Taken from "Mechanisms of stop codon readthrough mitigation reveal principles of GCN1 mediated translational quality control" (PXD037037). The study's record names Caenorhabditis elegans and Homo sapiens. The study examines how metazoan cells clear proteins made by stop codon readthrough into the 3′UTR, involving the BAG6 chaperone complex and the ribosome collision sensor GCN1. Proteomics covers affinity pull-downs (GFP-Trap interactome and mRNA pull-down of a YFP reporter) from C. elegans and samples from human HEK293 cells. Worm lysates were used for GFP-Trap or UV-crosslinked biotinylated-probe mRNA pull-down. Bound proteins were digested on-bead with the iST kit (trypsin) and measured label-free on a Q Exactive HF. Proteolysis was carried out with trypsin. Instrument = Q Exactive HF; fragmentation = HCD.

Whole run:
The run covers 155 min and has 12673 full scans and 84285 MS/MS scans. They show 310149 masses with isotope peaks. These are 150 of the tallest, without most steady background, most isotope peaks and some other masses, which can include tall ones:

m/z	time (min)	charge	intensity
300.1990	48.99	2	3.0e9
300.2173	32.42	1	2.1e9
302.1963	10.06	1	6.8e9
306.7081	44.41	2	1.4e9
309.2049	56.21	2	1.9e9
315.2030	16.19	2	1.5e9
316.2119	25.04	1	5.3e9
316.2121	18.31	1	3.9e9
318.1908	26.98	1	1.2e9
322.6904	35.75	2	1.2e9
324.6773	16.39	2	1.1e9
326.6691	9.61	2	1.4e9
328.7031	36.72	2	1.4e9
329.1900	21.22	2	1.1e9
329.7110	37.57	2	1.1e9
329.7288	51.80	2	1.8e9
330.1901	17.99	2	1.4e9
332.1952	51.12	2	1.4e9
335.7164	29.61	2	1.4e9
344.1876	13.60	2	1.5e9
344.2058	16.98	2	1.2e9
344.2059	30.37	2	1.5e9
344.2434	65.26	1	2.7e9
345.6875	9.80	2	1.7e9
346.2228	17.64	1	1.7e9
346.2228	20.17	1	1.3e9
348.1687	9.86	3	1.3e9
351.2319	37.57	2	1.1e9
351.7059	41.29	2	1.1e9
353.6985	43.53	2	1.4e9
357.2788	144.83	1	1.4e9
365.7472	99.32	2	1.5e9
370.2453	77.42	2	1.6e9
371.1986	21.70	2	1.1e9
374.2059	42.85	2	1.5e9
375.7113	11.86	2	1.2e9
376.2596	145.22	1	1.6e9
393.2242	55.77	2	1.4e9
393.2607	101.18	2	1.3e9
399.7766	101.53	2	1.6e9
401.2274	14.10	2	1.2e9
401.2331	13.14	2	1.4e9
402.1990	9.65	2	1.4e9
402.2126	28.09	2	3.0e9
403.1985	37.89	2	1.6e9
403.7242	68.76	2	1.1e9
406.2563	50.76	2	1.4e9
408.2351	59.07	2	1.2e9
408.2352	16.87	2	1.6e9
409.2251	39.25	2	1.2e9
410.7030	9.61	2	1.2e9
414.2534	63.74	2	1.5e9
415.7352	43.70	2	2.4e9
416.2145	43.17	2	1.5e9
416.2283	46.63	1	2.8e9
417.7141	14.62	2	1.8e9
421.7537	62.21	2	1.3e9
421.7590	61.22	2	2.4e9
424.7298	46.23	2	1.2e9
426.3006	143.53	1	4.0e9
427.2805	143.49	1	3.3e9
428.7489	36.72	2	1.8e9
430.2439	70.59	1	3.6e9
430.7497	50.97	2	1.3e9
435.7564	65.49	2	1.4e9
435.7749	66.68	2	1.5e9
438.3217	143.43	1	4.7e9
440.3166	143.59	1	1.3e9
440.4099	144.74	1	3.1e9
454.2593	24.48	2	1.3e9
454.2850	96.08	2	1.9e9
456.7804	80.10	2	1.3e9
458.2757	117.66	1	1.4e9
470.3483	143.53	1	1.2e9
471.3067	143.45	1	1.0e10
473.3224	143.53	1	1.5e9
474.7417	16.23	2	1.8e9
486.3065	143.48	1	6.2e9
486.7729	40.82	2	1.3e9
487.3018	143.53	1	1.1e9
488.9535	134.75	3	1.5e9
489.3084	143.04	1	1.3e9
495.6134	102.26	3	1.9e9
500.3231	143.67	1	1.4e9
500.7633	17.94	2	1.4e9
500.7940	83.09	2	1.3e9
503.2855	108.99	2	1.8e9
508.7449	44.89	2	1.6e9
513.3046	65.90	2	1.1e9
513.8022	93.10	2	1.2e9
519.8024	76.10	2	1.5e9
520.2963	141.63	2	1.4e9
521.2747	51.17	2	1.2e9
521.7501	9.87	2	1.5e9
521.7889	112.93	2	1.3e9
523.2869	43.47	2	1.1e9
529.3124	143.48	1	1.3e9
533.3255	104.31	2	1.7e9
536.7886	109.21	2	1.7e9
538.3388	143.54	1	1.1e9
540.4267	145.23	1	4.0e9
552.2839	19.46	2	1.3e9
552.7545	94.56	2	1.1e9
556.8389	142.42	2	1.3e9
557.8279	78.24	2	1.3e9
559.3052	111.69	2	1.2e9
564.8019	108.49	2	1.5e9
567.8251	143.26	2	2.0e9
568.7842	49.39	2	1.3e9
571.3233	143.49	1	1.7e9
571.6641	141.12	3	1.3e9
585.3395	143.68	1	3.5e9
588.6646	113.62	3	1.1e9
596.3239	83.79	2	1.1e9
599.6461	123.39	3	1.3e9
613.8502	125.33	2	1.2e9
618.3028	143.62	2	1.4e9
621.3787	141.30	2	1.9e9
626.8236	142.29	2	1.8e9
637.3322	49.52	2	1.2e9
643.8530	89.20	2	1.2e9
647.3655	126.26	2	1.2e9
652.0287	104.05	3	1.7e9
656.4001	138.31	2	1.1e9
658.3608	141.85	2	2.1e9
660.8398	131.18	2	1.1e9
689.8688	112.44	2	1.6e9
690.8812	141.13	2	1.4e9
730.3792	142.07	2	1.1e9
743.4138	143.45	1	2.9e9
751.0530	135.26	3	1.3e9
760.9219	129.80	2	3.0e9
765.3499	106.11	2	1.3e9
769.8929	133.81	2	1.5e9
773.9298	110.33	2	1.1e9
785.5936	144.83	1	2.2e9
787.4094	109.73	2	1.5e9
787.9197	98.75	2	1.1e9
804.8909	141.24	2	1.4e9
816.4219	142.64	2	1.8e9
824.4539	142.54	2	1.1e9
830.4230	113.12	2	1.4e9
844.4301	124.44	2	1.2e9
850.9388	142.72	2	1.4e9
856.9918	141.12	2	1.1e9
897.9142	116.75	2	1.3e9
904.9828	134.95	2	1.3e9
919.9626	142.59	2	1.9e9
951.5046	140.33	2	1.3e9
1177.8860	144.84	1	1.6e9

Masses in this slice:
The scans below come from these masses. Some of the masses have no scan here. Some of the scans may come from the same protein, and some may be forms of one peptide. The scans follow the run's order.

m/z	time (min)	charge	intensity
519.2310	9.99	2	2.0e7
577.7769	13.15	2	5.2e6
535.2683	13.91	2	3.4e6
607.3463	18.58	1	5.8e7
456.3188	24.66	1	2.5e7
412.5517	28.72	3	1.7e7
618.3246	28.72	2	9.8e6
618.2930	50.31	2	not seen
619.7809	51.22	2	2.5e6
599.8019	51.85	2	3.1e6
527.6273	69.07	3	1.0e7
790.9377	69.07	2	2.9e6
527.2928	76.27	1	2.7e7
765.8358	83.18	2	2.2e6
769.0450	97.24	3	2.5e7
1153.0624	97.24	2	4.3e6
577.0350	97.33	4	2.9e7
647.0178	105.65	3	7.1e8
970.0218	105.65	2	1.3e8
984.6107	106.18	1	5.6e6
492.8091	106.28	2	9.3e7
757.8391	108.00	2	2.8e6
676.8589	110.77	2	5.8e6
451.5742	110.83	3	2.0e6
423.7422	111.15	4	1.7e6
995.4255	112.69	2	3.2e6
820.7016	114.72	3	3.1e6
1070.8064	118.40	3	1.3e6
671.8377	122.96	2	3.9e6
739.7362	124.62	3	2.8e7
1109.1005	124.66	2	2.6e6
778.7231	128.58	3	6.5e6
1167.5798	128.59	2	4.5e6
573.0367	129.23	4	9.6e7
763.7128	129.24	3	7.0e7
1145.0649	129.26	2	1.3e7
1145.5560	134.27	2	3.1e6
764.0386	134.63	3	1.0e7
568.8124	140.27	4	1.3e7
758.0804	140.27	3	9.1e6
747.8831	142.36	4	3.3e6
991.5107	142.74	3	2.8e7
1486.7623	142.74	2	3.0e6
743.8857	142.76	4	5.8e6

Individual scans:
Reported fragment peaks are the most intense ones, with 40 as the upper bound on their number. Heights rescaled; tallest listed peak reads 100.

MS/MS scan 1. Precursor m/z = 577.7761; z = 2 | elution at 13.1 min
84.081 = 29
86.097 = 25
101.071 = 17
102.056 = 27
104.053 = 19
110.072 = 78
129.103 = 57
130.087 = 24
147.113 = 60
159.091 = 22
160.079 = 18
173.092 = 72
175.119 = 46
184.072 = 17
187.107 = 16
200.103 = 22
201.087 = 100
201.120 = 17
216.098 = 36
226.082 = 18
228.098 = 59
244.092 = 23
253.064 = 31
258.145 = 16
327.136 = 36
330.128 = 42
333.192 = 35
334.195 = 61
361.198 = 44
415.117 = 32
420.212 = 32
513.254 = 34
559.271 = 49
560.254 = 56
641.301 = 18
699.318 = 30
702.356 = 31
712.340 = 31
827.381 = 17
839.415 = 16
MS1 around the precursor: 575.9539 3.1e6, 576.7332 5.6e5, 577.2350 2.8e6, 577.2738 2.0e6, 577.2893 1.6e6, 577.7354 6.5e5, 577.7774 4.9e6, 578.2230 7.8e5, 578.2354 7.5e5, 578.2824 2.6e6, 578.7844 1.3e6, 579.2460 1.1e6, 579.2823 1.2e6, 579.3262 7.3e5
Peak labels:
327.136 → y3
641.301 → y5
712.340 → y6
201.087 → b2
330.128 → b3
173.092 → a2
86.097 → imm. L/I
101.071 → imm. Q
102.056 → imm. E
110.072 → imm. H
Candidates: {"AEELAK(cm)QHGN": "60%"}

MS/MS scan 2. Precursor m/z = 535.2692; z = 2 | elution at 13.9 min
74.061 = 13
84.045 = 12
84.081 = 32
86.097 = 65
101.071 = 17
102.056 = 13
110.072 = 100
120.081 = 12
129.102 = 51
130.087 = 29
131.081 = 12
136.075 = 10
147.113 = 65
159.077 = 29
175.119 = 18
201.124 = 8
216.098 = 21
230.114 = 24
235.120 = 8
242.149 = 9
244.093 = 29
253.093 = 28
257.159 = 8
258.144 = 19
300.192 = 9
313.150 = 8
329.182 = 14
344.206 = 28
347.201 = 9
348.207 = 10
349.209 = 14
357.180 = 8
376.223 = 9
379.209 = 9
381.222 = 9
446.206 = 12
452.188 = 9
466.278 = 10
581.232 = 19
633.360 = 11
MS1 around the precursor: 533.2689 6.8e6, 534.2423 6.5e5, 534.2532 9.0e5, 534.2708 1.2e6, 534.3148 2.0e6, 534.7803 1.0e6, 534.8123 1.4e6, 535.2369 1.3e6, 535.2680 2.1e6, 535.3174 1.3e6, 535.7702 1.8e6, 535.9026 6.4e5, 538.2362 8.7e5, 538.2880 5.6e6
Peak labels:
147.113 → y1
376.223 → y3
253.093 → b2
452.188 → b4
581.232 → b5
129.102 → y1-H2O
130.087 → y1-NH3
257.159 → y2-H2O
258.144 → y2-NH3
230.114 → int. TQ
74.061 → imm. T
84.045 → imm. E-H2O
84.081 → imm. K-NH3
86.097 → imm. L/I
101.071 → imm. Q
102.056 → imm. E
110.072 → imm. H
Candidates: {"HDAQELTQK": "99%"}

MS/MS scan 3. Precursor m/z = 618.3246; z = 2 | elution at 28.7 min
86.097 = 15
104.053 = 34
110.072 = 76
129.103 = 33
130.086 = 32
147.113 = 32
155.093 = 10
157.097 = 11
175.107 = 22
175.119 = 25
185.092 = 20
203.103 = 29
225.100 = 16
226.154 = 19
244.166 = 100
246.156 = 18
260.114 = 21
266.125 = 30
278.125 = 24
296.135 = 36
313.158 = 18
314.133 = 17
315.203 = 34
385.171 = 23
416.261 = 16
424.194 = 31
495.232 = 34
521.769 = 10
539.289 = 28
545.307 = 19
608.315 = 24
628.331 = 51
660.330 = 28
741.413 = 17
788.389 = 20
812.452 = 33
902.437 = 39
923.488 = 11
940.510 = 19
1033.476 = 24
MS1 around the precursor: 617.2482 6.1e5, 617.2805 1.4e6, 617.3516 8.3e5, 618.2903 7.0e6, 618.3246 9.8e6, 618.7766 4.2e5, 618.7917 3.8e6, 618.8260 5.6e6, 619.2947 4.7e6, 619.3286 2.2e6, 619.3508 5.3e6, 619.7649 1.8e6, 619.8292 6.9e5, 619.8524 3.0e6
Peak labels:
147.113 → y1
244.166 → y2
315.203 → y3
628.331 → y6
741.413 → y7
812.452 → y8
940.510 → y9
539.289 → y10 2+
296.135 → b3
424.194 → b4
495.232 → b5
608.315 → b6
129.103 → y1-H2O
130.086 → y1-NH3
226.154 → y2-H2O
923.488 → y9-NH3
278.125 → b3-H2O
225.100 → int. SH
266.125 → int. HQ
314.133 → int. PTD
385.171 → int. PTDA
86.097 → imm. L/I
110.072 → imm. H
Candidates: {"ASHQALPTDAPK": "99%"}

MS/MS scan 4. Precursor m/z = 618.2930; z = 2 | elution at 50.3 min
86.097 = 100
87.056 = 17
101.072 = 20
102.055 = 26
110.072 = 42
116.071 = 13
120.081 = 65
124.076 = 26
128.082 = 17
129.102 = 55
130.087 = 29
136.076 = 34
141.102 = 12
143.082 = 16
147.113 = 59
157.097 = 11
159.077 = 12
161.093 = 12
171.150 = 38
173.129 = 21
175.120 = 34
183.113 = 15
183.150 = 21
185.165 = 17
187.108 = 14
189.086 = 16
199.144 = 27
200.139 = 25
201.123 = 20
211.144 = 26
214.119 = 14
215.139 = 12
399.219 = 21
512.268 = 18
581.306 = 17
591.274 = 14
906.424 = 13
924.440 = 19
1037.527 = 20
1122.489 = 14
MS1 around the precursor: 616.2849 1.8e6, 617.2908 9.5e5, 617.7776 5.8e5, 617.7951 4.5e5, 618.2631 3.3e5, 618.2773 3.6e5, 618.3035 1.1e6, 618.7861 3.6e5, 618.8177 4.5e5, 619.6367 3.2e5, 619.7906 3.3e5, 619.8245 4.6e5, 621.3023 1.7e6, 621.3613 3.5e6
Peak labels:
175.120 → y1
591.274 → y5
906.424 → y8
1122.489 → y10
201.123 → b2
183.113 → b2-H2O
173.129 → a2
86.097 → imm. L/I
102.055 → imm. E
Candidates: {"ISESDLSAEER": "99%"}

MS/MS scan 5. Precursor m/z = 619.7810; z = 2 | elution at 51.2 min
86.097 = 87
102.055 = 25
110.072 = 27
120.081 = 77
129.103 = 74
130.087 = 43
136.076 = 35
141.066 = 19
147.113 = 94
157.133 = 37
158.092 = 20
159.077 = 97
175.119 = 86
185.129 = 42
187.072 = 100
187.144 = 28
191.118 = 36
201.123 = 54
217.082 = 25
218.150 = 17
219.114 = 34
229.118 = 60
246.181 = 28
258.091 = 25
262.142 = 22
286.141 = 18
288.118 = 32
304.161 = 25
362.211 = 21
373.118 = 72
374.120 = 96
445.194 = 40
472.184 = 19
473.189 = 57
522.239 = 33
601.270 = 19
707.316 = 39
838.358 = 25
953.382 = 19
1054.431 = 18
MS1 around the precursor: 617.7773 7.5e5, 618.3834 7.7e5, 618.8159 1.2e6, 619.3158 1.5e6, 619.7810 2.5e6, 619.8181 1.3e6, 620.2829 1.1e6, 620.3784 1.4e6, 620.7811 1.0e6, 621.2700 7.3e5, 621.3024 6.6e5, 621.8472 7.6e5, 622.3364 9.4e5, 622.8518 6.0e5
Peak labels:
175.119 → y1
304.161 → y2
707.316 → y6
838.358 → y7
953.382 → y8
1054.431 → y9
185.129 → b2
158.092 → y1-NH3
157.133 → a2
288.118 → int. ATD
86.097 → imm. L/I
102.055 → imm. E
Candidates: {"LATDMGSMQER": "99%"}

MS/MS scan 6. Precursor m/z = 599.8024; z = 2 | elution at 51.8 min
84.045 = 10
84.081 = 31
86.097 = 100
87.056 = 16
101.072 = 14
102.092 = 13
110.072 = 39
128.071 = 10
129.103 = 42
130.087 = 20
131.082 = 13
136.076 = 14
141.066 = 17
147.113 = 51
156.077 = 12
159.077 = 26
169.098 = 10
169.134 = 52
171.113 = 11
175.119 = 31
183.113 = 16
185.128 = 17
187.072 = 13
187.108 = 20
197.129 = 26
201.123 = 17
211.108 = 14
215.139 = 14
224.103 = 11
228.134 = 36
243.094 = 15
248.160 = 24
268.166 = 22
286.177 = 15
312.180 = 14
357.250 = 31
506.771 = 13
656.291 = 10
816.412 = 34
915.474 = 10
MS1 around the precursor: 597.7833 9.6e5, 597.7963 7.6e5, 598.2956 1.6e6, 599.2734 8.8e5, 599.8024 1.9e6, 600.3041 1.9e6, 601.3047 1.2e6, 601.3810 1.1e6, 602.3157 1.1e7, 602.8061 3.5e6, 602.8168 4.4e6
Peak labels:
147.113 → y1
357.250 → y3
816.412 → y8
915.474 → y9
506.771 → y10 2+
187.072 → b2
129.103 → y1-H2O
130.087 → y1-NH3
159.077 → a2
268.166 → int. PVA
84.081 → imm. K-NH3
86.097 → imm. L/I
Candidates: {"GQ(deam)PVADTGDPIK": "85%"}

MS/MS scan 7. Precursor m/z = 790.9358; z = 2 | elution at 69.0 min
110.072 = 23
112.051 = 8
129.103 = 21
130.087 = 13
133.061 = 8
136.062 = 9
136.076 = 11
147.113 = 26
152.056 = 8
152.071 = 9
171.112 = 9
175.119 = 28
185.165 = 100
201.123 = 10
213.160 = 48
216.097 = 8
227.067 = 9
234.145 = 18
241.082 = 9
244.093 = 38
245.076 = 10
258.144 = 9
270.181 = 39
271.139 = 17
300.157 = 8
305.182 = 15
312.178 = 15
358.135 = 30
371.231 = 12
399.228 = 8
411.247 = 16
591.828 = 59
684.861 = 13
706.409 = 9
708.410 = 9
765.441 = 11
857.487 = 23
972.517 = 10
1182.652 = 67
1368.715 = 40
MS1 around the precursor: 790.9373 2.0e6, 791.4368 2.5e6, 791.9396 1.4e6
Peak labels:
147.113 → y1
234.145 → y2
305.182 → y3
857.487 → y8
972.517 → y9
1182.652 → y11
591.828 → y11 2+
1368.715 → y13
684.861 → y13 2+
213.160 → b2
270.181 → b3
399.228 → b4
129.103 → y1-H2O
130.087 → y1-NH3
185.165 → a2
371.231 → a4
171.112 → int. IG
227.067 → int. DE-H2O
245.076 → int. DE
300.157 → int. IGE
Candidates: {"VIGEPIDERGPIASK": "99%"}

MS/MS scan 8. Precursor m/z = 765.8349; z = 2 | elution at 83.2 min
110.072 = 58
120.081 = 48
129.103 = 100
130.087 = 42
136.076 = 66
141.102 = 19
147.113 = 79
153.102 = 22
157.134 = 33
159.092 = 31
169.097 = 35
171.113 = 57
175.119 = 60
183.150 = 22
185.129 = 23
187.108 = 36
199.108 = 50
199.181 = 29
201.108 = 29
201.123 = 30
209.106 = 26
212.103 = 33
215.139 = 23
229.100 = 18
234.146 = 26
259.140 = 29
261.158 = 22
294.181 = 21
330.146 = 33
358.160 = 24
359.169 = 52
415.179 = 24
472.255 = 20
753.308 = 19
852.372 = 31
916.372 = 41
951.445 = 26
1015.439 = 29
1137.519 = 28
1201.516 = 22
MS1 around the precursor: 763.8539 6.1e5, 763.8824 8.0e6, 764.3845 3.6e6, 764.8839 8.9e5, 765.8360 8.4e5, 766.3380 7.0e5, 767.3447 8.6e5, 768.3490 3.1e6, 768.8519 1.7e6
Peak labels:
147.113 → y1
234.146 → y2
753.308 → y6
916.372 → y7
1015.439 → y8
1201.516 → y9
199.108 → b2
330.146 → b3
129.103 → y1-H2O
130.087 → y1-NH3
852.372 → y7-CH4SO
951.445 → y8-CH4SO
1137.519 → y9-CH4SO
171.113 → a2
415.179 → int. PMW
136.076 → imm. Y
159.092 → imm. W
Candidates: {"TPMWVYNM(ox)EESK": "99%"}

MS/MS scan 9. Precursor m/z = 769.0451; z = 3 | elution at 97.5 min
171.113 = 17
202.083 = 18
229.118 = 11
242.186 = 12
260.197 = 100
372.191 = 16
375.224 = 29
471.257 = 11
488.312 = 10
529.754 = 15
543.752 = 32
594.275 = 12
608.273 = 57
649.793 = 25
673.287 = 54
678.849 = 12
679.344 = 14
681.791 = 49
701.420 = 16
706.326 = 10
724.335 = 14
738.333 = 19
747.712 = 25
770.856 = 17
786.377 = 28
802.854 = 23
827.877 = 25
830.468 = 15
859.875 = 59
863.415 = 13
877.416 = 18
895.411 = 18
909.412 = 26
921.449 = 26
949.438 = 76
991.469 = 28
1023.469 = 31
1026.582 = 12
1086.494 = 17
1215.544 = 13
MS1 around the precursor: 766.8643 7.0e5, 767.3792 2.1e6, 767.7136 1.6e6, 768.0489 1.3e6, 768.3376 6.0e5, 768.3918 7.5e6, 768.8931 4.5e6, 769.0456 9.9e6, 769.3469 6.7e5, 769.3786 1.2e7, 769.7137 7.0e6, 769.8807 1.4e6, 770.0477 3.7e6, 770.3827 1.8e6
Peak labels:
260.197 → y2
375.224 → y3
488.312 → y4
701.420 → y7
830.468 → y8
678.849 → y12 2+
673.287 → b6
786.377 → b7
949.438 → b8
1086.494 → b9
543.752 → b9 2+
1215.544 → b10
608.273 → b10 2+
681.791 → b11 2+
738.333 → b12 2+
802.854 → b13 2+
859.875 → b15 2+
909.412 → b16 2+
1023.469 → b18 2+
242.186 → y2-H2O
1026.582 → y10-CH4SO
747.712 → prec-CH4SO 3+
229.118 → int. DL
Candidates: {"TREGNDLYHEM(ox)IEGGVIDLK": "99%"}

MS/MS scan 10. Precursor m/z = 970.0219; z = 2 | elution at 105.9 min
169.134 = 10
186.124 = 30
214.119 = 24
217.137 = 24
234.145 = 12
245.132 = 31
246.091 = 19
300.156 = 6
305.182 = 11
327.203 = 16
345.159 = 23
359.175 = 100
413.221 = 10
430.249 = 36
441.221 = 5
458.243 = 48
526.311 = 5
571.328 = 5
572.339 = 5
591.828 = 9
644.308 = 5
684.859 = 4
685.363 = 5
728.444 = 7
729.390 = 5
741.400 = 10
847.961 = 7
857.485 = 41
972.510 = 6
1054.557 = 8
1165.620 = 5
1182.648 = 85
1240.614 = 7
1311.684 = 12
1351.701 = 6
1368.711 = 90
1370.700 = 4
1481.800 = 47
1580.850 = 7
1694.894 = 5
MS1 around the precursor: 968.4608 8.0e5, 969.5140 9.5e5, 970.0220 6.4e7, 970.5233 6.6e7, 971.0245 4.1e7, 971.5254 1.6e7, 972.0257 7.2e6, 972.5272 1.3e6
Against scan 7, the neutral mass is about 358.17 Da heavier. Recurring here: scan 7's y2, y3, y8, y9, y11, y11 2+, y13 and y13 2+. Shifted by that mass: scan 7's b2 to 571.328 (b5 here).
Peak labels:
234.145 → y2
305.182 → y3
572.339 → y6
728.444 → y7
857.485 → y8
972.510 → y9
1182.648 → y11
591.828 → y11 2+
1311.684 → y12
1368.711 → y13
684.859 → y13 2+
1481.800 → y14
741.400 → y14 2+
1580.850 → y15
1694.894 → y16
847.961 → y16 2+
245.132 → b2
359.175 → b3
458.243 → b4
571.328 → b5
1165.620 → y11-NH3
441.221 → b4-NH3
217.137 → a2
430.249 → a4
186.124 → int. NV-CO
214.119 → int. NV
246.091 → int. MN
300.156 → int. IGE
327.203 → int. NVI
345.159 → int. MNV
685.363 → y13 2+ M+1
Candidates: {"IMNVIGEPIDERGPIASK": "99%"}

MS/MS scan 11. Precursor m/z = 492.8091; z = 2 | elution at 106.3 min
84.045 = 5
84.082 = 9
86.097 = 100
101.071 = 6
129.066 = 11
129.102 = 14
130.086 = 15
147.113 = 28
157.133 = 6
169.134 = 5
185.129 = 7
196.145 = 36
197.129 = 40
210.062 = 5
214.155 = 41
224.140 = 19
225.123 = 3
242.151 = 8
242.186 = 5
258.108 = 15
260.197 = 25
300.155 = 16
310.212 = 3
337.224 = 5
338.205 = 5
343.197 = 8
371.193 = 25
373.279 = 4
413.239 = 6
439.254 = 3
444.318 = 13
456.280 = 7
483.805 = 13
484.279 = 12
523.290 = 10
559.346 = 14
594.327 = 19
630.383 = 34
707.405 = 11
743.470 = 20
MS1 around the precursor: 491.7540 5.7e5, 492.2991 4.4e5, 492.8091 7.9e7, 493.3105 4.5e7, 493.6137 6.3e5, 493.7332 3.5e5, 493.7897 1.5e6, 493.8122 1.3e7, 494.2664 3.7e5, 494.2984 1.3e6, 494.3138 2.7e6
Peak labels:
147.113 → y1
260.197 → y2
373.279 → y3
444.318 → y4
559.346 → y5
630.383 → y6
743.470 → y7
242.151 → b2
129.102 → y1-H2O
130.086 → y1-NH3
242.186 → y2-H2O
224.140 → b2-H2O
225.123 → b2-NH3
337.224 → b3-H2O
338.205 → b3-NH3
523.290 → b5-H2O
594.327 → b6-H2O
707.405 → b7-H2O
101.071 → a1
214.155 → a2
483.805 → prec-H2O 2+
157.133 → int. IA-CO
185.129 → int. IA
258.108 → int. ADA
300.155 → int. IAD
371.193 → int. IADA
413.239 → int. IIAD
84.045 → imm. Q-NH3
84.082 → imm. K-NH3
86.097 → imm. L/I
Candidates: {"QIIADALLK": "99%"}

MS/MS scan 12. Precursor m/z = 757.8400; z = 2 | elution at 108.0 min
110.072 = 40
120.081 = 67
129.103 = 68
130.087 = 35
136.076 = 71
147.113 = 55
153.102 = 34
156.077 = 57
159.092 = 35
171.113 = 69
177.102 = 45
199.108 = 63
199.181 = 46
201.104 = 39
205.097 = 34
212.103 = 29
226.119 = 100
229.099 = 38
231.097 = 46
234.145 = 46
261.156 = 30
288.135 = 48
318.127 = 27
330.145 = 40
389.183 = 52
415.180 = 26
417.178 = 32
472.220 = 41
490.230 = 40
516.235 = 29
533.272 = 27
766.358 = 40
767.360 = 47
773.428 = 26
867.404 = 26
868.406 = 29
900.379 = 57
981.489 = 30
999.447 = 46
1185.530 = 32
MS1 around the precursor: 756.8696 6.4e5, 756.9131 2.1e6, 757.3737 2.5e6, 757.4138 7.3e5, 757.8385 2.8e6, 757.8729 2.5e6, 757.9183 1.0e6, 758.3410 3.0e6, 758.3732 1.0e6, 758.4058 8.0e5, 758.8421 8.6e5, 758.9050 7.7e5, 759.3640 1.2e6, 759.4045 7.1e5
Relative to scan 8, this peptide measures about 15.99 Da lighter. The peaks in common include that scan's b2, b3, y1 and y2. Moved by the same mass: that scan's y7 to 900.379, y8 to 999.447, y9 to 1185.530.
Peak labels:
147.113 → y1
234.145 → y2
900.379 → y7
999.447 → y8
1185.530 → y9
199.108 → b2
330.145 → b3
129.103 → y1-H2O
130.087 → y1-NH3
171.113 → a2
415.180 → int. PMW
136.076 → imm. Y
159.092 → imm. W
Candidates: {"TPMWVYNMEESK": "99%"}

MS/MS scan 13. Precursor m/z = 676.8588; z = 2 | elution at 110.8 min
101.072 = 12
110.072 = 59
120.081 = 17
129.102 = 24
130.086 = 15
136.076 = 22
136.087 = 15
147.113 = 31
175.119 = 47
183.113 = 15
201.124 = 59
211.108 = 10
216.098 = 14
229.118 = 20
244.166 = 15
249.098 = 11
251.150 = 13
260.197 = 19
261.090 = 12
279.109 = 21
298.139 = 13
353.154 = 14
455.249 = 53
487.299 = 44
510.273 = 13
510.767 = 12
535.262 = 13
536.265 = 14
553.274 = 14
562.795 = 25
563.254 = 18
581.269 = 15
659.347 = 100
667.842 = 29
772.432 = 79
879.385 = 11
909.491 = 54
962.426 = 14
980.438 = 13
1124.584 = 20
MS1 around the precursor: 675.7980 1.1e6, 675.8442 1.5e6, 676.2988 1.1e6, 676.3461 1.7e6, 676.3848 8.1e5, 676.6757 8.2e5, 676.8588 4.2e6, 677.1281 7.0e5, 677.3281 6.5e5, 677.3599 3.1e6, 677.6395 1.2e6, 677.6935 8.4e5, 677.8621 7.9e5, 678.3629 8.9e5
Peak labels:
175.119 → y1
487.299 → y4
659.347 → y6
772.432 → y7
909.491 → y8
455.249 → y8 2+
1124.584 → y10
562.795 → y10 2+
229.118 → b2
581.269 → b5
980.438 → b9
510.273 → y9-H2O 2+
510.767 → y9-NH3 2+
211.108 → b2-H2O
298.139 → b3-H2O
563.254 → b5-H2O
962.426 → b9-H2O
201.124 → a2
553.274 → a5
667.842 → prec-H2O 2+
216.098 → int. SQ
251.150 → int. HL
101.072 → imm. Q
110.072 → imm. H
Candidates: {"EVSQHLGDNVVR": "90%"}

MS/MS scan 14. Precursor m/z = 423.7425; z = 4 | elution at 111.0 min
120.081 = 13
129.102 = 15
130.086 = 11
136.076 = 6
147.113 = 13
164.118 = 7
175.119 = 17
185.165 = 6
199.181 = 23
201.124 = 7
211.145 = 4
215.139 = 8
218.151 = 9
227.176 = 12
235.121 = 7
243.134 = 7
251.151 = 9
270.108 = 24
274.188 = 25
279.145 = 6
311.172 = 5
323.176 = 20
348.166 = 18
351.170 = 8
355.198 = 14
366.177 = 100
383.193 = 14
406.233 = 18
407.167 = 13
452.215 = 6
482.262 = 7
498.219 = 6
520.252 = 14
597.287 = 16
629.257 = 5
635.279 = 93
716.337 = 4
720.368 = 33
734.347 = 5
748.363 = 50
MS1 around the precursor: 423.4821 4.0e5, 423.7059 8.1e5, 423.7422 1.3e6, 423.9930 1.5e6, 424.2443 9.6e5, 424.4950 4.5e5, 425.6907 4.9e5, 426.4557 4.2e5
Peak labels:
175.119 → y1
274.188 → y2
227.176 → b2
199.181 → a2
Candidates: {"LILEVSQHLGDNVVR": "60%"}

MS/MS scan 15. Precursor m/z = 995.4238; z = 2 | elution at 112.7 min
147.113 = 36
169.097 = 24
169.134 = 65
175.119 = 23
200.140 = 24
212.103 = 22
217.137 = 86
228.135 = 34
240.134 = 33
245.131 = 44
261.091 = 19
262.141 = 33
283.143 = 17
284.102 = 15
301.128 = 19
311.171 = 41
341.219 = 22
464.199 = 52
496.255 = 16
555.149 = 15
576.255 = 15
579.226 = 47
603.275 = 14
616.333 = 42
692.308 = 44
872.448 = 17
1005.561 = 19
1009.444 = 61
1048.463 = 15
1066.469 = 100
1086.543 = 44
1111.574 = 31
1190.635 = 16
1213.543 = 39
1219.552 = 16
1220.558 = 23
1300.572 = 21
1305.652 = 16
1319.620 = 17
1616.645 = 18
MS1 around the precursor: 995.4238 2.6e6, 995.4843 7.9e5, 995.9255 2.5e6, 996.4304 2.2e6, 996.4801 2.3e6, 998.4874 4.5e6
Peak labels:
147.113 → y1
262.141 → y2
464.199 → y4
579.226 → y5
692.308 → y6
1009.444 → y9
1066.469 → y10
1213.543 → y11
1300.572 → y12
245.131 → b2
1048.463 → y10-H2O
217.137 → a2
261.091 → int. ME
Candidates: {"LMESDNSFGP(ox)GFLDSDDK": "70%"}

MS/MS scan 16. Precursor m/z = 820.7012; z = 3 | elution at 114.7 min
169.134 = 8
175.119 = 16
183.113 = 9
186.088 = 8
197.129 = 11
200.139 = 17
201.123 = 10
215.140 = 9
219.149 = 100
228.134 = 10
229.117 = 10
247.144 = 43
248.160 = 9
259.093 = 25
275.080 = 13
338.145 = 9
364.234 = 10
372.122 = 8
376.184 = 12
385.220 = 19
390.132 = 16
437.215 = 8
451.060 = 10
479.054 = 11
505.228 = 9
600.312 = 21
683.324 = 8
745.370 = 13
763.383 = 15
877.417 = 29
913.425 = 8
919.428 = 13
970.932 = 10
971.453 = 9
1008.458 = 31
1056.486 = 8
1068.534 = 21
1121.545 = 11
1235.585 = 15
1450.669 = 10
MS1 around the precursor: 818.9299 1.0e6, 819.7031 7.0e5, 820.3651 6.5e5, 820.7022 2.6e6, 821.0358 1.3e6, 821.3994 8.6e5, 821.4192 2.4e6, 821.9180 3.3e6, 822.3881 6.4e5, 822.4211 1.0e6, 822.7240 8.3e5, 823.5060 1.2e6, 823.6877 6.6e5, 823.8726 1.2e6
Peak labels:
248.160 → y2
385.220 → y3
600.312 → y5
763.383 → y6
877.417 → y7
1008.458 → y8
1121.545 → y9
1235.585 → y10
1450.669 → y12
247.144 → b2
376.184 → b3
505.228 → b4
745.370 → y6-H2O
219.149 → a2
200.139 → int. NL-CO
201.123 → int. VE-CO
228.134 → int. NL
229.117 → int. VE
259.093 → int. EE
275.080 → int. NC(cam)
372.122 → int. EEM-H2O
390.132 → int. EEM
Candidates: {"FVEEMVNC(cam)SQNLMNYSQHTK isolated at M+1": "99%"}

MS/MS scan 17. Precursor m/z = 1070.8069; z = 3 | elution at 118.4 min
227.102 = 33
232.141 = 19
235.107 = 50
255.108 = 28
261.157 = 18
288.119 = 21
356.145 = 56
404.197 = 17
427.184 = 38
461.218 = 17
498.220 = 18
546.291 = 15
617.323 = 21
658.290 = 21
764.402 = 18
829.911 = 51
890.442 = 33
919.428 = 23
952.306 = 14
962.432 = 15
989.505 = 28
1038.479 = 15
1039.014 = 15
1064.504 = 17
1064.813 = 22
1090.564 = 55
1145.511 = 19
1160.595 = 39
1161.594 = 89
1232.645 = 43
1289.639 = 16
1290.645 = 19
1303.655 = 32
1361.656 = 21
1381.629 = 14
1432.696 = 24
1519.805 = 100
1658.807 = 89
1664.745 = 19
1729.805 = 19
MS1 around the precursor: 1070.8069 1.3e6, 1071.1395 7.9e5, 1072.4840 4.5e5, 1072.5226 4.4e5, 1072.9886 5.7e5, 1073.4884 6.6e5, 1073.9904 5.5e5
Peak labels:
890.442 → y7
989.505 → y8
1090.564 → y9
1161.594 → y10
1232.645 → y11
1303.655 → y12
1432.696 → y13
1658.807 → y15
829.911 → y15 2+
235.107 → b2
952.306 → b9
1064.504 → y20-H2O 2+
1064.813 → prec-H2O 3+
227.102 → int. PE
288.119 → int. EAS
356.145 → int. PEE
498.220 → int. PEEAA
Candidates: {"YAEDGGDDELEASEAPEEAAATVEEEEVKK": "90%"}

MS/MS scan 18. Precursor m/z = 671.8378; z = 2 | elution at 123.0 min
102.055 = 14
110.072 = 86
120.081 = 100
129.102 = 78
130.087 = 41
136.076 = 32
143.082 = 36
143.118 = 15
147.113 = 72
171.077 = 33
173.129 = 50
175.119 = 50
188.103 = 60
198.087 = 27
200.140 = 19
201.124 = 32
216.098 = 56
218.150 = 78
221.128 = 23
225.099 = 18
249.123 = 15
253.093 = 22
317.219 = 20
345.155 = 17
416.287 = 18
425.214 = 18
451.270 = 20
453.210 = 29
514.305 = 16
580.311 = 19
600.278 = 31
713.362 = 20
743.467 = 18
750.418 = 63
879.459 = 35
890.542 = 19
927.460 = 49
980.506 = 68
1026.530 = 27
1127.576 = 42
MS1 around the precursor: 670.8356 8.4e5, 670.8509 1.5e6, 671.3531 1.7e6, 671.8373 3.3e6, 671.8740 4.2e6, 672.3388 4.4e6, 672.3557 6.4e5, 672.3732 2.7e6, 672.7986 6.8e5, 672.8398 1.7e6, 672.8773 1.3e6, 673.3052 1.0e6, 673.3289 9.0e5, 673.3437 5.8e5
Peak labels:
175.119 → y1
451.270 → y3
580.311 → y4
750.418 → y6
879.459 → y7
980.506 → y8
1127.576 → y9
216.098 → b2
198.087 → b2-H2O
345.155 → b3-H2O
188.103 → a2
102.055 → imm. E
120.081 → imm. F
136.076 → imm. Y
Candidates: {"NTFTEGLEYLR": "99%"}
Probable second peptide in the scan: SLDHFIVDVVAK [z=2] - y1 147.113, b2 201.124, y2 218.150, y3 317.219, y4 416.287, b4 453.210, b5 600.278, b6 713.362, y7 743.467, y8 890.542, b8 927.460, b9 1026.530

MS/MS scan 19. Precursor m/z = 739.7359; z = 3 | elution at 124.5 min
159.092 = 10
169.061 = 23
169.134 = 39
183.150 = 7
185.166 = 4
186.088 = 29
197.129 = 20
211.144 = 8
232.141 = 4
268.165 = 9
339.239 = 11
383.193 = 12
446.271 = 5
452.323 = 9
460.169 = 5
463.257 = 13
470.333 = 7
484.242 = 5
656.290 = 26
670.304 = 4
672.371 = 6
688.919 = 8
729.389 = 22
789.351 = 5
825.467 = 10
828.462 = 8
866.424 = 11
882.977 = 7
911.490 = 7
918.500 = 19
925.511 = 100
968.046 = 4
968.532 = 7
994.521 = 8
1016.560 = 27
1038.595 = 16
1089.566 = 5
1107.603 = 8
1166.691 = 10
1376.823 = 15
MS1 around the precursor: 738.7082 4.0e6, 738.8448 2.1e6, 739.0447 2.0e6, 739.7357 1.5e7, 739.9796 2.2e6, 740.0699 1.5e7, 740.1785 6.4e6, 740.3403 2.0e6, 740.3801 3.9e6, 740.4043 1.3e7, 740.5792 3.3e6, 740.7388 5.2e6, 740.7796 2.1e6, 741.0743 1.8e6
Peak labels:
232.141 → y2
446.271 → y4
672.371 → y6
729.389 → y7
828.462 → y8
925.511 → y9
463.257 → y9 2+
1038.595 → y10
1166.691 → y11
1376.823 → y13
688.919 → y13 2+
825.467 → y16 2+
882.977 → y17 2+
918.500 → y18 2+
1016.560 → y20 2+
186.088 → b2
169.061 → b2-NH3
169.134 → int. PV-CO
183.150 → int. PI-CO
197.129 → int. PV
211.144 → int. PI
268.165 → int. PVA
339.239 → int. PIK
383.193 → int. PVAD
452.323 → int. PIKI
484.242 → int. PVADT
Candidates: {"GQPVADTGDPIKIPVGPETLGR": "99%"}

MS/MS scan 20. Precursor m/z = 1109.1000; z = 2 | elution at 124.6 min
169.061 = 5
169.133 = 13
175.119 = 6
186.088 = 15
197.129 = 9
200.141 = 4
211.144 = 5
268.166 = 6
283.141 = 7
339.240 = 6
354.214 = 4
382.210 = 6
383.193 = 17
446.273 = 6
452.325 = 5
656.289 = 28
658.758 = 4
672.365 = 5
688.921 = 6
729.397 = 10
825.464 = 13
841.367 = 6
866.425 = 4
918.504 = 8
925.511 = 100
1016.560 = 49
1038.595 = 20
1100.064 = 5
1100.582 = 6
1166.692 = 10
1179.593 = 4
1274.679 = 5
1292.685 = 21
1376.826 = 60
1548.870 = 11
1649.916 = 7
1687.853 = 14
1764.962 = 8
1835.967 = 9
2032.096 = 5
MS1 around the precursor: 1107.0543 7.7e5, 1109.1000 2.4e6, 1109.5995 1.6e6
Same neutral mass as scan 19, at another charge and at about the same time. Shared peaks include that scan's y9, y10, y11, y13, y13 2+, y16 2+, y18 2+ and y20 2+.
Peak labels:
175.119 → y1
446.273 → y4
672.365 → y6
729.397 → y7
925.511 → y9
1038.595 → y10
1166.692 → y11
1376.826 → y13
688.921 → y13 2+
1548.870 → y15
1649.916 → y16
825.464 → y16 2+
1764.962 → y17
918.504 → y18 2+
2032.096 → y20
1016.560 → y20 2+
186.088 → b2
283.141 → b3
382.210 → b4
841.367 → b9
1179.593 → b12
1292.685 → b13
169.061 → b2-NH3
1274.679 → b13-H2O
354.214 → a4
1100.582 → prec-NH3 2+
169.133 → int. PV-CO
197.129 → int. PV
211.144 → int. PI
268.166 → int. PVA
339.240 → int. PIK
383.193 → int. PVAD
452.325 → int. PIKI
Candidates: {"GQPVADTGDPIKIPVGPETLGR": "99%"}

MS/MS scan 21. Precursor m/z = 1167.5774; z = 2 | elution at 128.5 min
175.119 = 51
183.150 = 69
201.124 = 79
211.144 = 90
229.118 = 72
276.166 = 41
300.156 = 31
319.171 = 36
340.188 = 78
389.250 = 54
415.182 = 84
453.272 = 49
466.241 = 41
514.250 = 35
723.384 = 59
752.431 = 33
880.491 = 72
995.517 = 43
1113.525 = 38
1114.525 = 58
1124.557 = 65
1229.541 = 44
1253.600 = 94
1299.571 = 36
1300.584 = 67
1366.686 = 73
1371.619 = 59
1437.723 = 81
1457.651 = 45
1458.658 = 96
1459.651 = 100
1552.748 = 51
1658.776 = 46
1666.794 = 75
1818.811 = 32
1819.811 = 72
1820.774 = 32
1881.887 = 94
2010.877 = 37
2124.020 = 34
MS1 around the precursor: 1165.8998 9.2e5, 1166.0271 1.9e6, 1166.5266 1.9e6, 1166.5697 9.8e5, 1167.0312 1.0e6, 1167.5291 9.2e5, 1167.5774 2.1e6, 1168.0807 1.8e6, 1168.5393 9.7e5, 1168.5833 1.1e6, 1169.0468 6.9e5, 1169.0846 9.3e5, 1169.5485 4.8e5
Peak labels:
175.119 → y1
276.166 → y2
389.250 → y3
752.431 → y6
880.491 → y7
995.517 → y8
1124.557 → y9
1253.600 → y10
1366.686 → y11
1437.723 → y12
1552.748 → y13
1666.794 → y14
1881.887 → y16
2124.020 → y18
211.144 → b2
453.272 → b4
183.150 → a2
300.156 → int. DAL
340.188 → int. PLE
Candidates: {"LPLESQNDALEEDQSYIITR": "98%"}

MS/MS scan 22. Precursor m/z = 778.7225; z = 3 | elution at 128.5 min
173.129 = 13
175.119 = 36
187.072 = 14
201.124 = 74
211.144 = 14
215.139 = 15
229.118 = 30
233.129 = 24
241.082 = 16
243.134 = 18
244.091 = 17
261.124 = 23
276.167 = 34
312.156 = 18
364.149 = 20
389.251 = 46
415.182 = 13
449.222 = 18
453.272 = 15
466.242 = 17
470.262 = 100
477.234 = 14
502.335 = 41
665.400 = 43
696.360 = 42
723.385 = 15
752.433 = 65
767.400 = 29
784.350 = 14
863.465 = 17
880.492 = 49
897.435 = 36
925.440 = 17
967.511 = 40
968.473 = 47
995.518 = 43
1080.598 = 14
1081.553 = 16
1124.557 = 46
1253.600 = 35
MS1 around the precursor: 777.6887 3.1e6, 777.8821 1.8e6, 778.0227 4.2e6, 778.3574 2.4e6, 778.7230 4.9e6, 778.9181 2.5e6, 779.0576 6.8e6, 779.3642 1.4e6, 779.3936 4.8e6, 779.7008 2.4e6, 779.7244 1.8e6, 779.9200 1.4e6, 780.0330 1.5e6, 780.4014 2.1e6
Same neutral mass as scan 21, at another charge and at about the same time. The peaks in common include scan 21's y1, y2, y3, y6, y7, y8, y9 and y10.
Peak labels:
175.119 → y1
276.167 → y2
389.251 → y3
502.335 → y4
665.400 → y5
752.433 → y6
880.492 → y7
995.518 → y8
1124.557 → y9
1253.600 → y10
211.144 → b2
453.272 → b4
897.435 → b8
968.473 → b9
1081.553 → b10
863.465 → y7-NH3
187.072 → int. DA
215.139 → int. IT
243.134 → int. LE
244.091 → int. DQ
Candidates: {"LPLESQNDALEEDQSYIITR": "99%"}

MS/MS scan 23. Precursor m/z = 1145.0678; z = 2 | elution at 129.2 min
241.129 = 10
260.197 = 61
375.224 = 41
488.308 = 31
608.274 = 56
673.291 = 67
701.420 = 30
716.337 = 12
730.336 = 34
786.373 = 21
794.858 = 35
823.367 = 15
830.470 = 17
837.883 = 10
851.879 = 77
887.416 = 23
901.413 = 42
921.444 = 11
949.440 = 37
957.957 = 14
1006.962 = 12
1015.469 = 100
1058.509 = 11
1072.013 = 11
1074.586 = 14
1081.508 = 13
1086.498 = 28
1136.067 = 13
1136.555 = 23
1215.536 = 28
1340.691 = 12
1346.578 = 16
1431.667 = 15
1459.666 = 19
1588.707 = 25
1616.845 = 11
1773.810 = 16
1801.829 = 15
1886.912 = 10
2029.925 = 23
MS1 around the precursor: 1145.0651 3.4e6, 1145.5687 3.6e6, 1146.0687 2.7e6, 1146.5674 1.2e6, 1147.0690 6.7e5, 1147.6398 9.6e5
Against scan 9, this peptide measures about 15.99 Da lighter. The peaks in common include scan 9's b9, b10, b10 2+, y2, y3, y4, y7 and y8. Moved by the same mass, divided by the ion's charge: scan 9's b12 2+ to 730.336, b13 2+ to 794.858, b15 2+ to 851.879, b16 2+ to 901.413, b18 2+ to 1015.469.
Peak labels:
260.197 → y2
375.224 → y3
488.308 → y4
701.420 → y7
830.470 → y8
1074.586 → y10
1340.691 → y12
1616.845 → y14
673.291 → b6
786.373 → b7
949.440 → b8
1086.498 → b9
1215.536 → b10
608.274 → b10 2+
1346.578 → b11
1459.666 → b12
730.336 → b12 2+
1588.707 → b13
794.858 → b13 2+
823.367 → b14 2+
851.879 → b15 2+
1801.829 → b16
901.413 → b16 2+
957.957 → b17 2+
2029.925 → b18
1015.469 → b18 2+
1072.013 → b19 2+
241.129 → b2-NH3
1006.962 → b18-NH3 2+
921.444 → a8
1058.509 → a9
1431.667 → a12
1136.067 → prec-H2O 2+
1136.555 → prec-NH3 2+
Candidates: {"TREGNDLYHEMIEGGVIDLK": "99%"}

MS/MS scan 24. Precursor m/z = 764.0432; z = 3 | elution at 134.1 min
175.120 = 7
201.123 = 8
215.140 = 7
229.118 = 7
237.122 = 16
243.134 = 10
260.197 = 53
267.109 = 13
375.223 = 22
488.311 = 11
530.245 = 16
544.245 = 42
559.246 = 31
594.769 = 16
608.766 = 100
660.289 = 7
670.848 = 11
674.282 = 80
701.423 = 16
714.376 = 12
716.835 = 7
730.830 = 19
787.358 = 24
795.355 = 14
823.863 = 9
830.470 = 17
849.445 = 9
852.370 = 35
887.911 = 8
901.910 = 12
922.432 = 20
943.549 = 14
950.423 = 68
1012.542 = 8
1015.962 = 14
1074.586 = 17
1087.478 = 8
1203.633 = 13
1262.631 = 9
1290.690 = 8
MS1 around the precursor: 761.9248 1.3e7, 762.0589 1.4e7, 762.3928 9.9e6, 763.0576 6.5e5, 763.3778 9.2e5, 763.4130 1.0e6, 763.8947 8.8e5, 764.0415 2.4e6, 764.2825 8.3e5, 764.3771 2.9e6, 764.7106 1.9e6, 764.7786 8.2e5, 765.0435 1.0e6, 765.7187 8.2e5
Relative to scan 23, this peptide measures about 0.99 Da heavier. Recurring here: scan 23's y2, y3, y4, y7, y8 and y10. Shifted by that mass, divided by the ion's charge: scan 23's b6 to 674.282, b7 to 787.358, b8 to 950.423, b9 to 1087.478, b10 2+ to 608.766.
Peak labels:
260.197 → y2
375.223 → y3
488.311 → y4
701.423 → y7
830.470 → y8
943.549 → y9
1074.586 → y10
1203.633 → y11
670.848 → y12 2+
559.246 → b5
674.282 → b6
787.358 → b7
950.423 → b8
1087.478 → b9
544.245 → b9 2+
608.766 → b10 2+
730.830 → b12 2+
795.355 → b13 2+
823.863 → b14 2+
852.370 → b15 2+
901.910 → b16 2+
1015.962 → b18 2+
922.432 → a8
201.123 → int. DL-CO
215.140 → int. IE-CO
229.118 → int. DL
243.134 → int. IE
267.109 → int. HE
Candidates: {"TREGN(deam)DLYHEMIEGGVIDLK": "95%"}

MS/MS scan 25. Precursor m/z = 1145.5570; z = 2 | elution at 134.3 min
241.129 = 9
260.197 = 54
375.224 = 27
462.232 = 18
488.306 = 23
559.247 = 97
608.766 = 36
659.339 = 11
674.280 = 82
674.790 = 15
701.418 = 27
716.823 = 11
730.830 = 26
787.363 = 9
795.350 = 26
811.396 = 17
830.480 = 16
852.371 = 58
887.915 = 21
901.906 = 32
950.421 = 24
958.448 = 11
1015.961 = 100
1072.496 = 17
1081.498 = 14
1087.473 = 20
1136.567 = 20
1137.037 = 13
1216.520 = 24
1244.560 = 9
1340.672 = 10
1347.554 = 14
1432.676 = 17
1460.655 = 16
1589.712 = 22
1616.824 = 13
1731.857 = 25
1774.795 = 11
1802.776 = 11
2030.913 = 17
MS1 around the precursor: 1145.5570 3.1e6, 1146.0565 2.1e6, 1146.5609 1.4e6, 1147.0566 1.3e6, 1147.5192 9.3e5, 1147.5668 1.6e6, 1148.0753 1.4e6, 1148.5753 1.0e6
Same neutral mass as scan 24, at another charge and at about the same time. Shared peaks include scan 24's b13 2+, b15 2+, b16 2+, b18 2+, y2, y3, y4 and y7.
Peak labels:
260.197 → y2
375.224 → y3
488.306 → y4
701.418 → y7
1340.672 → y12
1616.824 → y14
1731.857 → y15
559.247 → b5
674.280 → b6
787.363 → b7
950.421 → b8
1087.473 → b9
1216.520 → b10
608.766 → b10 2+
1347.554 → b11
1460.655 → b12
730.830 → b12 2+
1589.712 → b13
795.350 → b13 2+
852.371 → b15 2+
1802.776 → b16
901.906 → b16 2+
958.448 → b17 2+
2030.913 → b18
1015.961 → b18 2+
1072.496 → b19 2+
241.129 → b2-NH3
1136.567 → prec-H2O 2+
1137.037 → prec-NH3 2+
Candidates: {"TREGN(deam)DLYHEMIEGGVIDLK": "98%"}

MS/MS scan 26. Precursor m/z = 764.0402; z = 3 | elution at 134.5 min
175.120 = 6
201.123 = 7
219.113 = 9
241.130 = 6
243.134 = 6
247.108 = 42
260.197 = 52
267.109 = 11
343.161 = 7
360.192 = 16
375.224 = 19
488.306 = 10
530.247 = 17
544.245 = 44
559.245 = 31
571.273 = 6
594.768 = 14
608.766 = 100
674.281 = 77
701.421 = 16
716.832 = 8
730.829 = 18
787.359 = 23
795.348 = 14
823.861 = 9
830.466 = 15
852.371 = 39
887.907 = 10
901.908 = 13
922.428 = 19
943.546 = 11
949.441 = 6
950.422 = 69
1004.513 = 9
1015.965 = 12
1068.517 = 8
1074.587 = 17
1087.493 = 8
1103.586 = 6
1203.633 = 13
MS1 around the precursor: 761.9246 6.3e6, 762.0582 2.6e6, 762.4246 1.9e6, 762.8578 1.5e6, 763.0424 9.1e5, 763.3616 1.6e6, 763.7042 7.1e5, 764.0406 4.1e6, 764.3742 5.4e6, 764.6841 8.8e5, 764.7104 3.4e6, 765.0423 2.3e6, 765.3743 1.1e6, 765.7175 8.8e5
The same neutral mass as scan 25, in a different charge state and at about the same time. The peaks in common include scan 25's b13 2+, b15 2+, b16 2+, b18 2+, y2, y3, y4 and y7.
Peak labels:
260.197 → y2
375.224 → y3
488.306 → y4
701.421 → y7
830.466 → y8
943.546 → y9
1074.587 → y10
1203.633 → y11
559.245 → b5
674.281 → b6
787.359 → b7
950.422 → b8
544.245 → b9 2+
608.766 → b10 2+
730.829 → b12 2+
795.348 → b13 2+
823.861 → b14 2+
852.371 → b15 2+
901.908 → b16 2+
1015.965 → b18 2+
241.130 → b2-NH3
949.441 → b17-H2O 2+
922.428 → a8
243.134 → int. IE
267.109 → int. HE
343.161 → int. EGGV
Candidates: {"TREGN(deam)DLYHEMIEGGVIDLK": "95%"}

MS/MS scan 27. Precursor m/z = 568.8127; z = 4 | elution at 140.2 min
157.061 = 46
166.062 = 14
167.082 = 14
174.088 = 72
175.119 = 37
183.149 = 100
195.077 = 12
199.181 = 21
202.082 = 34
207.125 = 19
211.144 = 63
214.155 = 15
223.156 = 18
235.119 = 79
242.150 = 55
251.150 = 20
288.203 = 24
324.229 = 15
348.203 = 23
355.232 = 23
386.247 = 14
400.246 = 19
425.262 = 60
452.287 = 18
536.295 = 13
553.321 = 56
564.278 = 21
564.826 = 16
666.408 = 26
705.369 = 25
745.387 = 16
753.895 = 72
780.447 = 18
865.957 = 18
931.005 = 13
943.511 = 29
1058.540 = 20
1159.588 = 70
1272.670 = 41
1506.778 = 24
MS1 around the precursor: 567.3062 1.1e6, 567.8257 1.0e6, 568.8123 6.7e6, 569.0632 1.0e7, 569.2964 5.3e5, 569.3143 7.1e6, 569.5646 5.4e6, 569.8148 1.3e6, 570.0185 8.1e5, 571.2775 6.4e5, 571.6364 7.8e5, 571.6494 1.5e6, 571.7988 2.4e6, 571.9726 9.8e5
Peak labels:
175.119 → y1
288.203 → y2
425.262 → y3
553.321 → y4
666.408 → y5
780.447 → y6
943.511 → y7
1058.540 → y8
1159.588 → y9
1272.670 → y10
705.369 → y11 2+
1506.778 → y12
753.895 → y12 2+
931.005 → y15 2+
202.082 → b2
536.295 → y4-NH3
745.387 → y12-NH3 2+
865.957 → y14-NH3 2+
174.088 → a2
183.149 → int. PL-CO
207.125 → int. PH-CO
211.144 → int. PL
214.155 → int. LQ-CO
223.156 → int. HI-CO
235.119 → int. PH
242.150 → int. LQ
251.150 → int. HI
324.229 → int. PLL
348.203 → int. LPH
355.232 → int. LLQ
452.287 → int. PLLQ
564.278 → int. PHITD
Candidates: {"NSPLLQLPHITDYNLQHLR": "99%"}

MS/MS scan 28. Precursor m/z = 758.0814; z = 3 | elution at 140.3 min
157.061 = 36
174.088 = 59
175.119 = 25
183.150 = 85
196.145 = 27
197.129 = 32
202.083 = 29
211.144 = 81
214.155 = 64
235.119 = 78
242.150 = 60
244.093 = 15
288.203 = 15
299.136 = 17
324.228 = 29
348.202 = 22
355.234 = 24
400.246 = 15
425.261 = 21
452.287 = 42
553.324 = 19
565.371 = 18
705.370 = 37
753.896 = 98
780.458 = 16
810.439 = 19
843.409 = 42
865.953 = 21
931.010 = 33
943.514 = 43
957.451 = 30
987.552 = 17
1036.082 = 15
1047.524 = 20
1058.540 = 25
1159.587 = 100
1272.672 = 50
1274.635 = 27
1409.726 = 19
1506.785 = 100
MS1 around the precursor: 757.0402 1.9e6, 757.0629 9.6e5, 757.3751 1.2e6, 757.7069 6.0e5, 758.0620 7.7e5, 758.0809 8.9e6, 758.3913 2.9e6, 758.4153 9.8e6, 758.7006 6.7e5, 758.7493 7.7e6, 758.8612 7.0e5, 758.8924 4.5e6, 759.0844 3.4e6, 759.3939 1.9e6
The same neutral mass as scan 27, at another charge and at about the same time. Shared peaks include scan 27's y7, y8, y9, y10, y11 2+, y12, y12 2+ and y15 2+.
Peak labels:
175.119 → y1
288.203 → y2
425.261 → y3
553.324 → y4
943.514 → y7
1058.540 → y8
1159.587 → y9
1272.672 → y10
1409.726 → y11
705.370 → y11 2+
1506.785 → y12
753.896 → y12 2+
810.439 → y13 2+
931.010 → y15 2+
987.552 → y16 2+
1036.082 → y17 2+
202.083 → b2
299.136 → b3
865.953 → y14-NH3 2+
174.088 → a2
183.150 → int. PL-CO
211.144 → int. PL
214.155 → int. LQ-CO
235.119 → int. PH
242.150 → int. LQ
324.228 → int. PLL
348.202 → int. LPH
355.234 → int. LLQ
452.287 → int. PLLQ
565.371 → int. PLLQL
Candidates: {"NSPLLQLPHITDYNLQHLR": "99%"}

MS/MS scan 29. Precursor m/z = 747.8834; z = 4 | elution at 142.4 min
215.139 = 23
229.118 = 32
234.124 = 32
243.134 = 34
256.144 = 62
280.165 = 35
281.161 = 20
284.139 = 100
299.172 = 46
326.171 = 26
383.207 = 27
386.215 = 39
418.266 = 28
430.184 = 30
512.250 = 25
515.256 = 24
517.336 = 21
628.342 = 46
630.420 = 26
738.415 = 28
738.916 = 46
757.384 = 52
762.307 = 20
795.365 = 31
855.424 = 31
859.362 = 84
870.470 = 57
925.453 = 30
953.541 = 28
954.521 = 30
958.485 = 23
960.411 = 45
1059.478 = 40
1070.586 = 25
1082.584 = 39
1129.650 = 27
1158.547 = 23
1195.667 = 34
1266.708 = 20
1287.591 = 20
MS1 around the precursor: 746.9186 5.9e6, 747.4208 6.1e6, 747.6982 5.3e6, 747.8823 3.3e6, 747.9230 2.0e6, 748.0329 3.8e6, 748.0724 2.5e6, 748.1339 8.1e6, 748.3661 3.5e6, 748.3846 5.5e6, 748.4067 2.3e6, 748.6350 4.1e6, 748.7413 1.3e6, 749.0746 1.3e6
Peak labels:
418.266 → y4
517.336 → y5
630.420 → y6
1129.650 → y10
925.453 → b9
234.124 → a2
Candidates: {"NFAAIHAEAPEFVEM(ox)SVEQEILVTGIK": "60%"}

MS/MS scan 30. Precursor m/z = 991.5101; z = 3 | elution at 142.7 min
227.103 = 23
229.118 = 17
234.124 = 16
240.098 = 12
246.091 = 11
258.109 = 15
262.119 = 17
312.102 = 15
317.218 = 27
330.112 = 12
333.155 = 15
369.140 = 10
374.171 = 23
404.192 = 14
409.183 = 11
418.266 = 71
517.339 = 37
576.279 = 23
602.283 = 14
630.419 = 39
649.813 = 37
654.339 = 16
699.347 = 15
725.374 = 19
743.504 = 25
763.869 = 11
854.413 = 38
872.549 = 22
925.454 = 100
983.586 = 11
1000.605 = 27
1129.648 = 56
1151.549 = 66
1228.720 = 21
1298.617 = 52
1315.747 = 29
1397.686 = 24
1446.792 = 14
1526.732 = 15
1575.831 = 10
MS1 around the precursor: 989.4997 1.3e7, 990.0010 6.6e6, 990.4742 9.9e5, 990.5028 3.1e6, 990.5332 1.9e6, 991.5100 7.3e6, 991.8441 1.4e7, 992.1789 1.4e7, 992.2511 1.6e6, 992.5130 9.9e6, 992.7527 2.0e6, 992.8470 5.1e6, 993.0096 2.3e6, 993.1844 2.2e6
Peak labels:
317.218 → y3
418.266 → y4
517.339 → y5
630.419 → y6
743.504 → y7
872.549 → y8
1000.605 → y9
1129.648 → y10
1228.720 → y11
1315.747 → y12
1446.792 → y13
1575.831 → y14
262.119 → b2
333.155 → b3
404.192 → b4
654.339 → b6
725.374 → b7
854.413 → b8
925.454 → b9
1151.549 → b11
576.279 → b11 2+
1298.617 → b12
649.813 → b12 2+
1397.686 → b13
699.347 → b13 2+
1526.732 → b14
763.869 → b14 2+
983.586 → y9-NH3
234.124 → a2
227.103 → int. PE
229.118 → int. VE
240.098 → int. EQ-H2O
258.109 → int. EQ
374.171 → int. PEF
409.183 → int. HAEA
602.283 → int. PEFVE
Candidates: {"NFAAIHAEAPEFVEMSVEQEILVTGIK": "99%"}

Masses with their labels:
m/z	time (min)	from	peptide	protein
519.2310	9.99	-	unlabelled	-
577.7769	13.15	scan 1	AEELAK(cm)QHGN (uncertain)	atp-2, if the peptide is right
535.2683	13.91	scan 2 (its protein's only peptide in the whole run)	HDAQELTQK	C27F2.9 (rests on one peptide)
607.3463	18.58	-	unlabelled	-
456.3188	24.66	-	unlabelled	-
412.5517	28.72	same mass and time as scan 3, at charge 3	ASHQALPTDAPK	nstp-5
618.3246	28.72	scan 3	ASHQALPTDAPK	nstp-5
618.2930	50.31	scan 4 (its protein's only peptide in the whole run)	ISESDLSAEER	let-23 (rests on one peptide)
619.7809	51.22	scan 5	LATDMGSMQER	atp-2
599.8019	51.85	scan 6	GQ(deam)PVADTGDPIK	atp-2
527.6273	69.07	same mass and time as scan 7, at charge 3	VIGEPIDERGPIASK	atp-2
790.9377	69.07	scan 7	VIGEPIDERGPIASK	atp-2
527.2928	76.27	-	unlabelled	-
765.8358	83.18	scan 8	TPMWVYNM(ox)EESK	top-2
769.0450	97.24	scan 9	TREGNDLYHEM(ox)IEGGVIDLK	atp-2
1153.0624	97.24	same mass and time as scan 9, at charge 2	TREGNDLYHEM(ox)IEGGVIDLK	atp-2
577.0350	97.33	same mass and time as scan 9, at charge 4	TREGNDLYHEM(ox)IEGGVIDLK	atp-2
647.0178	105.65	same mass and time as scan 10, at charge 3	IMNVIGEPIDERGPIASK	atp-2
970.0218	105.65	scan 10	IMNVIGEPIDERGPIASK	atp-2
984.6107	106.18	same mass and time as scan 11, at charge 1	QIIADALLK	vha-1
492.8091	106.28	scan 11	QIIADALLK	vha-1
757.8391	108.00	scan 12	TPMWVYNMEESK	top-2
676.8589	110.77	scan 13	EVSQHLGDNVVR	atp-2
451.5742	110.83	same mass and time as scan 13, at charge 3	EVSQHLGDNVVR	atp-2
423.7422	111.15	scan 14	LILEVSQHLGDNVVR (uncertain)	atp-2, if the peptide is right
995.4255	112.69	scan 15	LMESDNSFGP(ox)GFLDSDDK (uncertain)	ttr-2, if the peptide is right
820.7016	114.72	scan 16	FVEEMVNC(cam)SQNLMNYSQHTK isolated at M+1	dnj-29
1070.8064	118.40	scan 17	YAEDGGDDELEASEAPEEAAATVEEEEVKK	dnj-29
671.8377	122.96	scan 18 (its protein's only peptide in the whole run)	NTFTEGLEYLR	nhl-1 (rests on one peptide)
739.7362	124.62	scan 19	GQPVADTGDPIKIPVGPETLGR	atp-2
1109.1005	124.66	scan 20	GQPVADTGDPIKIPVGPETLGR	atp-2
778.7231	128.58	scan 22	LPLESQNDALEEDQSYIITR	dnj-29
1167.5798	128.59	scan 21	LPLESQNDALEEDQSYIITR	dnj-29
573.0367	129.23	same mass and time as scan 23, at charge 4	TREGNDLYHEMIEGGVIDLK	atp-2
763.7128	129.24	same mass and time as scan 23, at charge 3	TREGNDLYHEMIEGGVIDLK	atp-2
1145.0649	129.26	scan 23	TREGNDLYHEMIEGGVIDLK	atp-2
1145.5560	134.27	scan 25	TREGN(deam)DLYHEMIEGGVIDLK	atp-2
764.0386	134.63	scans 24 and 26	TREGN(deam)DLYHEMIEGGVIDLK	atp-2
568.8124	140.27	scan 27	NSPLLQLPHITDYNLQHLR	dnj-29
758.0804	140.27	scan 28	NSPLLQLPHITDYNLQHLR	dnj-29
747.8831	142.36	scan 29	NFAAIHAEAPEFVEM(ox)SVEQEILVTGIK (uncertain)	atp-2, if the peptide is right
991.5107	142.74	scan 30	NFAAIHAEAPEFVEMSVEQEILVTGIK	atp-2
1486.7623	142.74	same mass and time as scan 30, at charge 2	NFAAIHAEAPEFVEMSVEQEILVTGIK	atp-2
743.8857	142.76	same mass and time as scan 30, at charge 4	NFAAIHAEAPEFVEMSVEQEILVTGIK	atp-2

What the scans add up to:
- Scans 5, 6, 7, 9, 10, 13, 19, 20, 23, 24, 25, 26 and 30: 8 peptides of ATP synthase subunit beta, mitochondrial (atp-2, P46561). These scans cover residues 107-118, 131-197, 249-268 and 344-354 of its 538 residues. Scans 1, 14 and 29 may belong here too.
- Scans 16, 17, 21, 22, 27 and 28: 4 peptides of J domain-containing protein (dnj-29, Q9U1V9). These scans cover residues 315-334, 338-357, 381-399 and 491-520 of its 752 residues.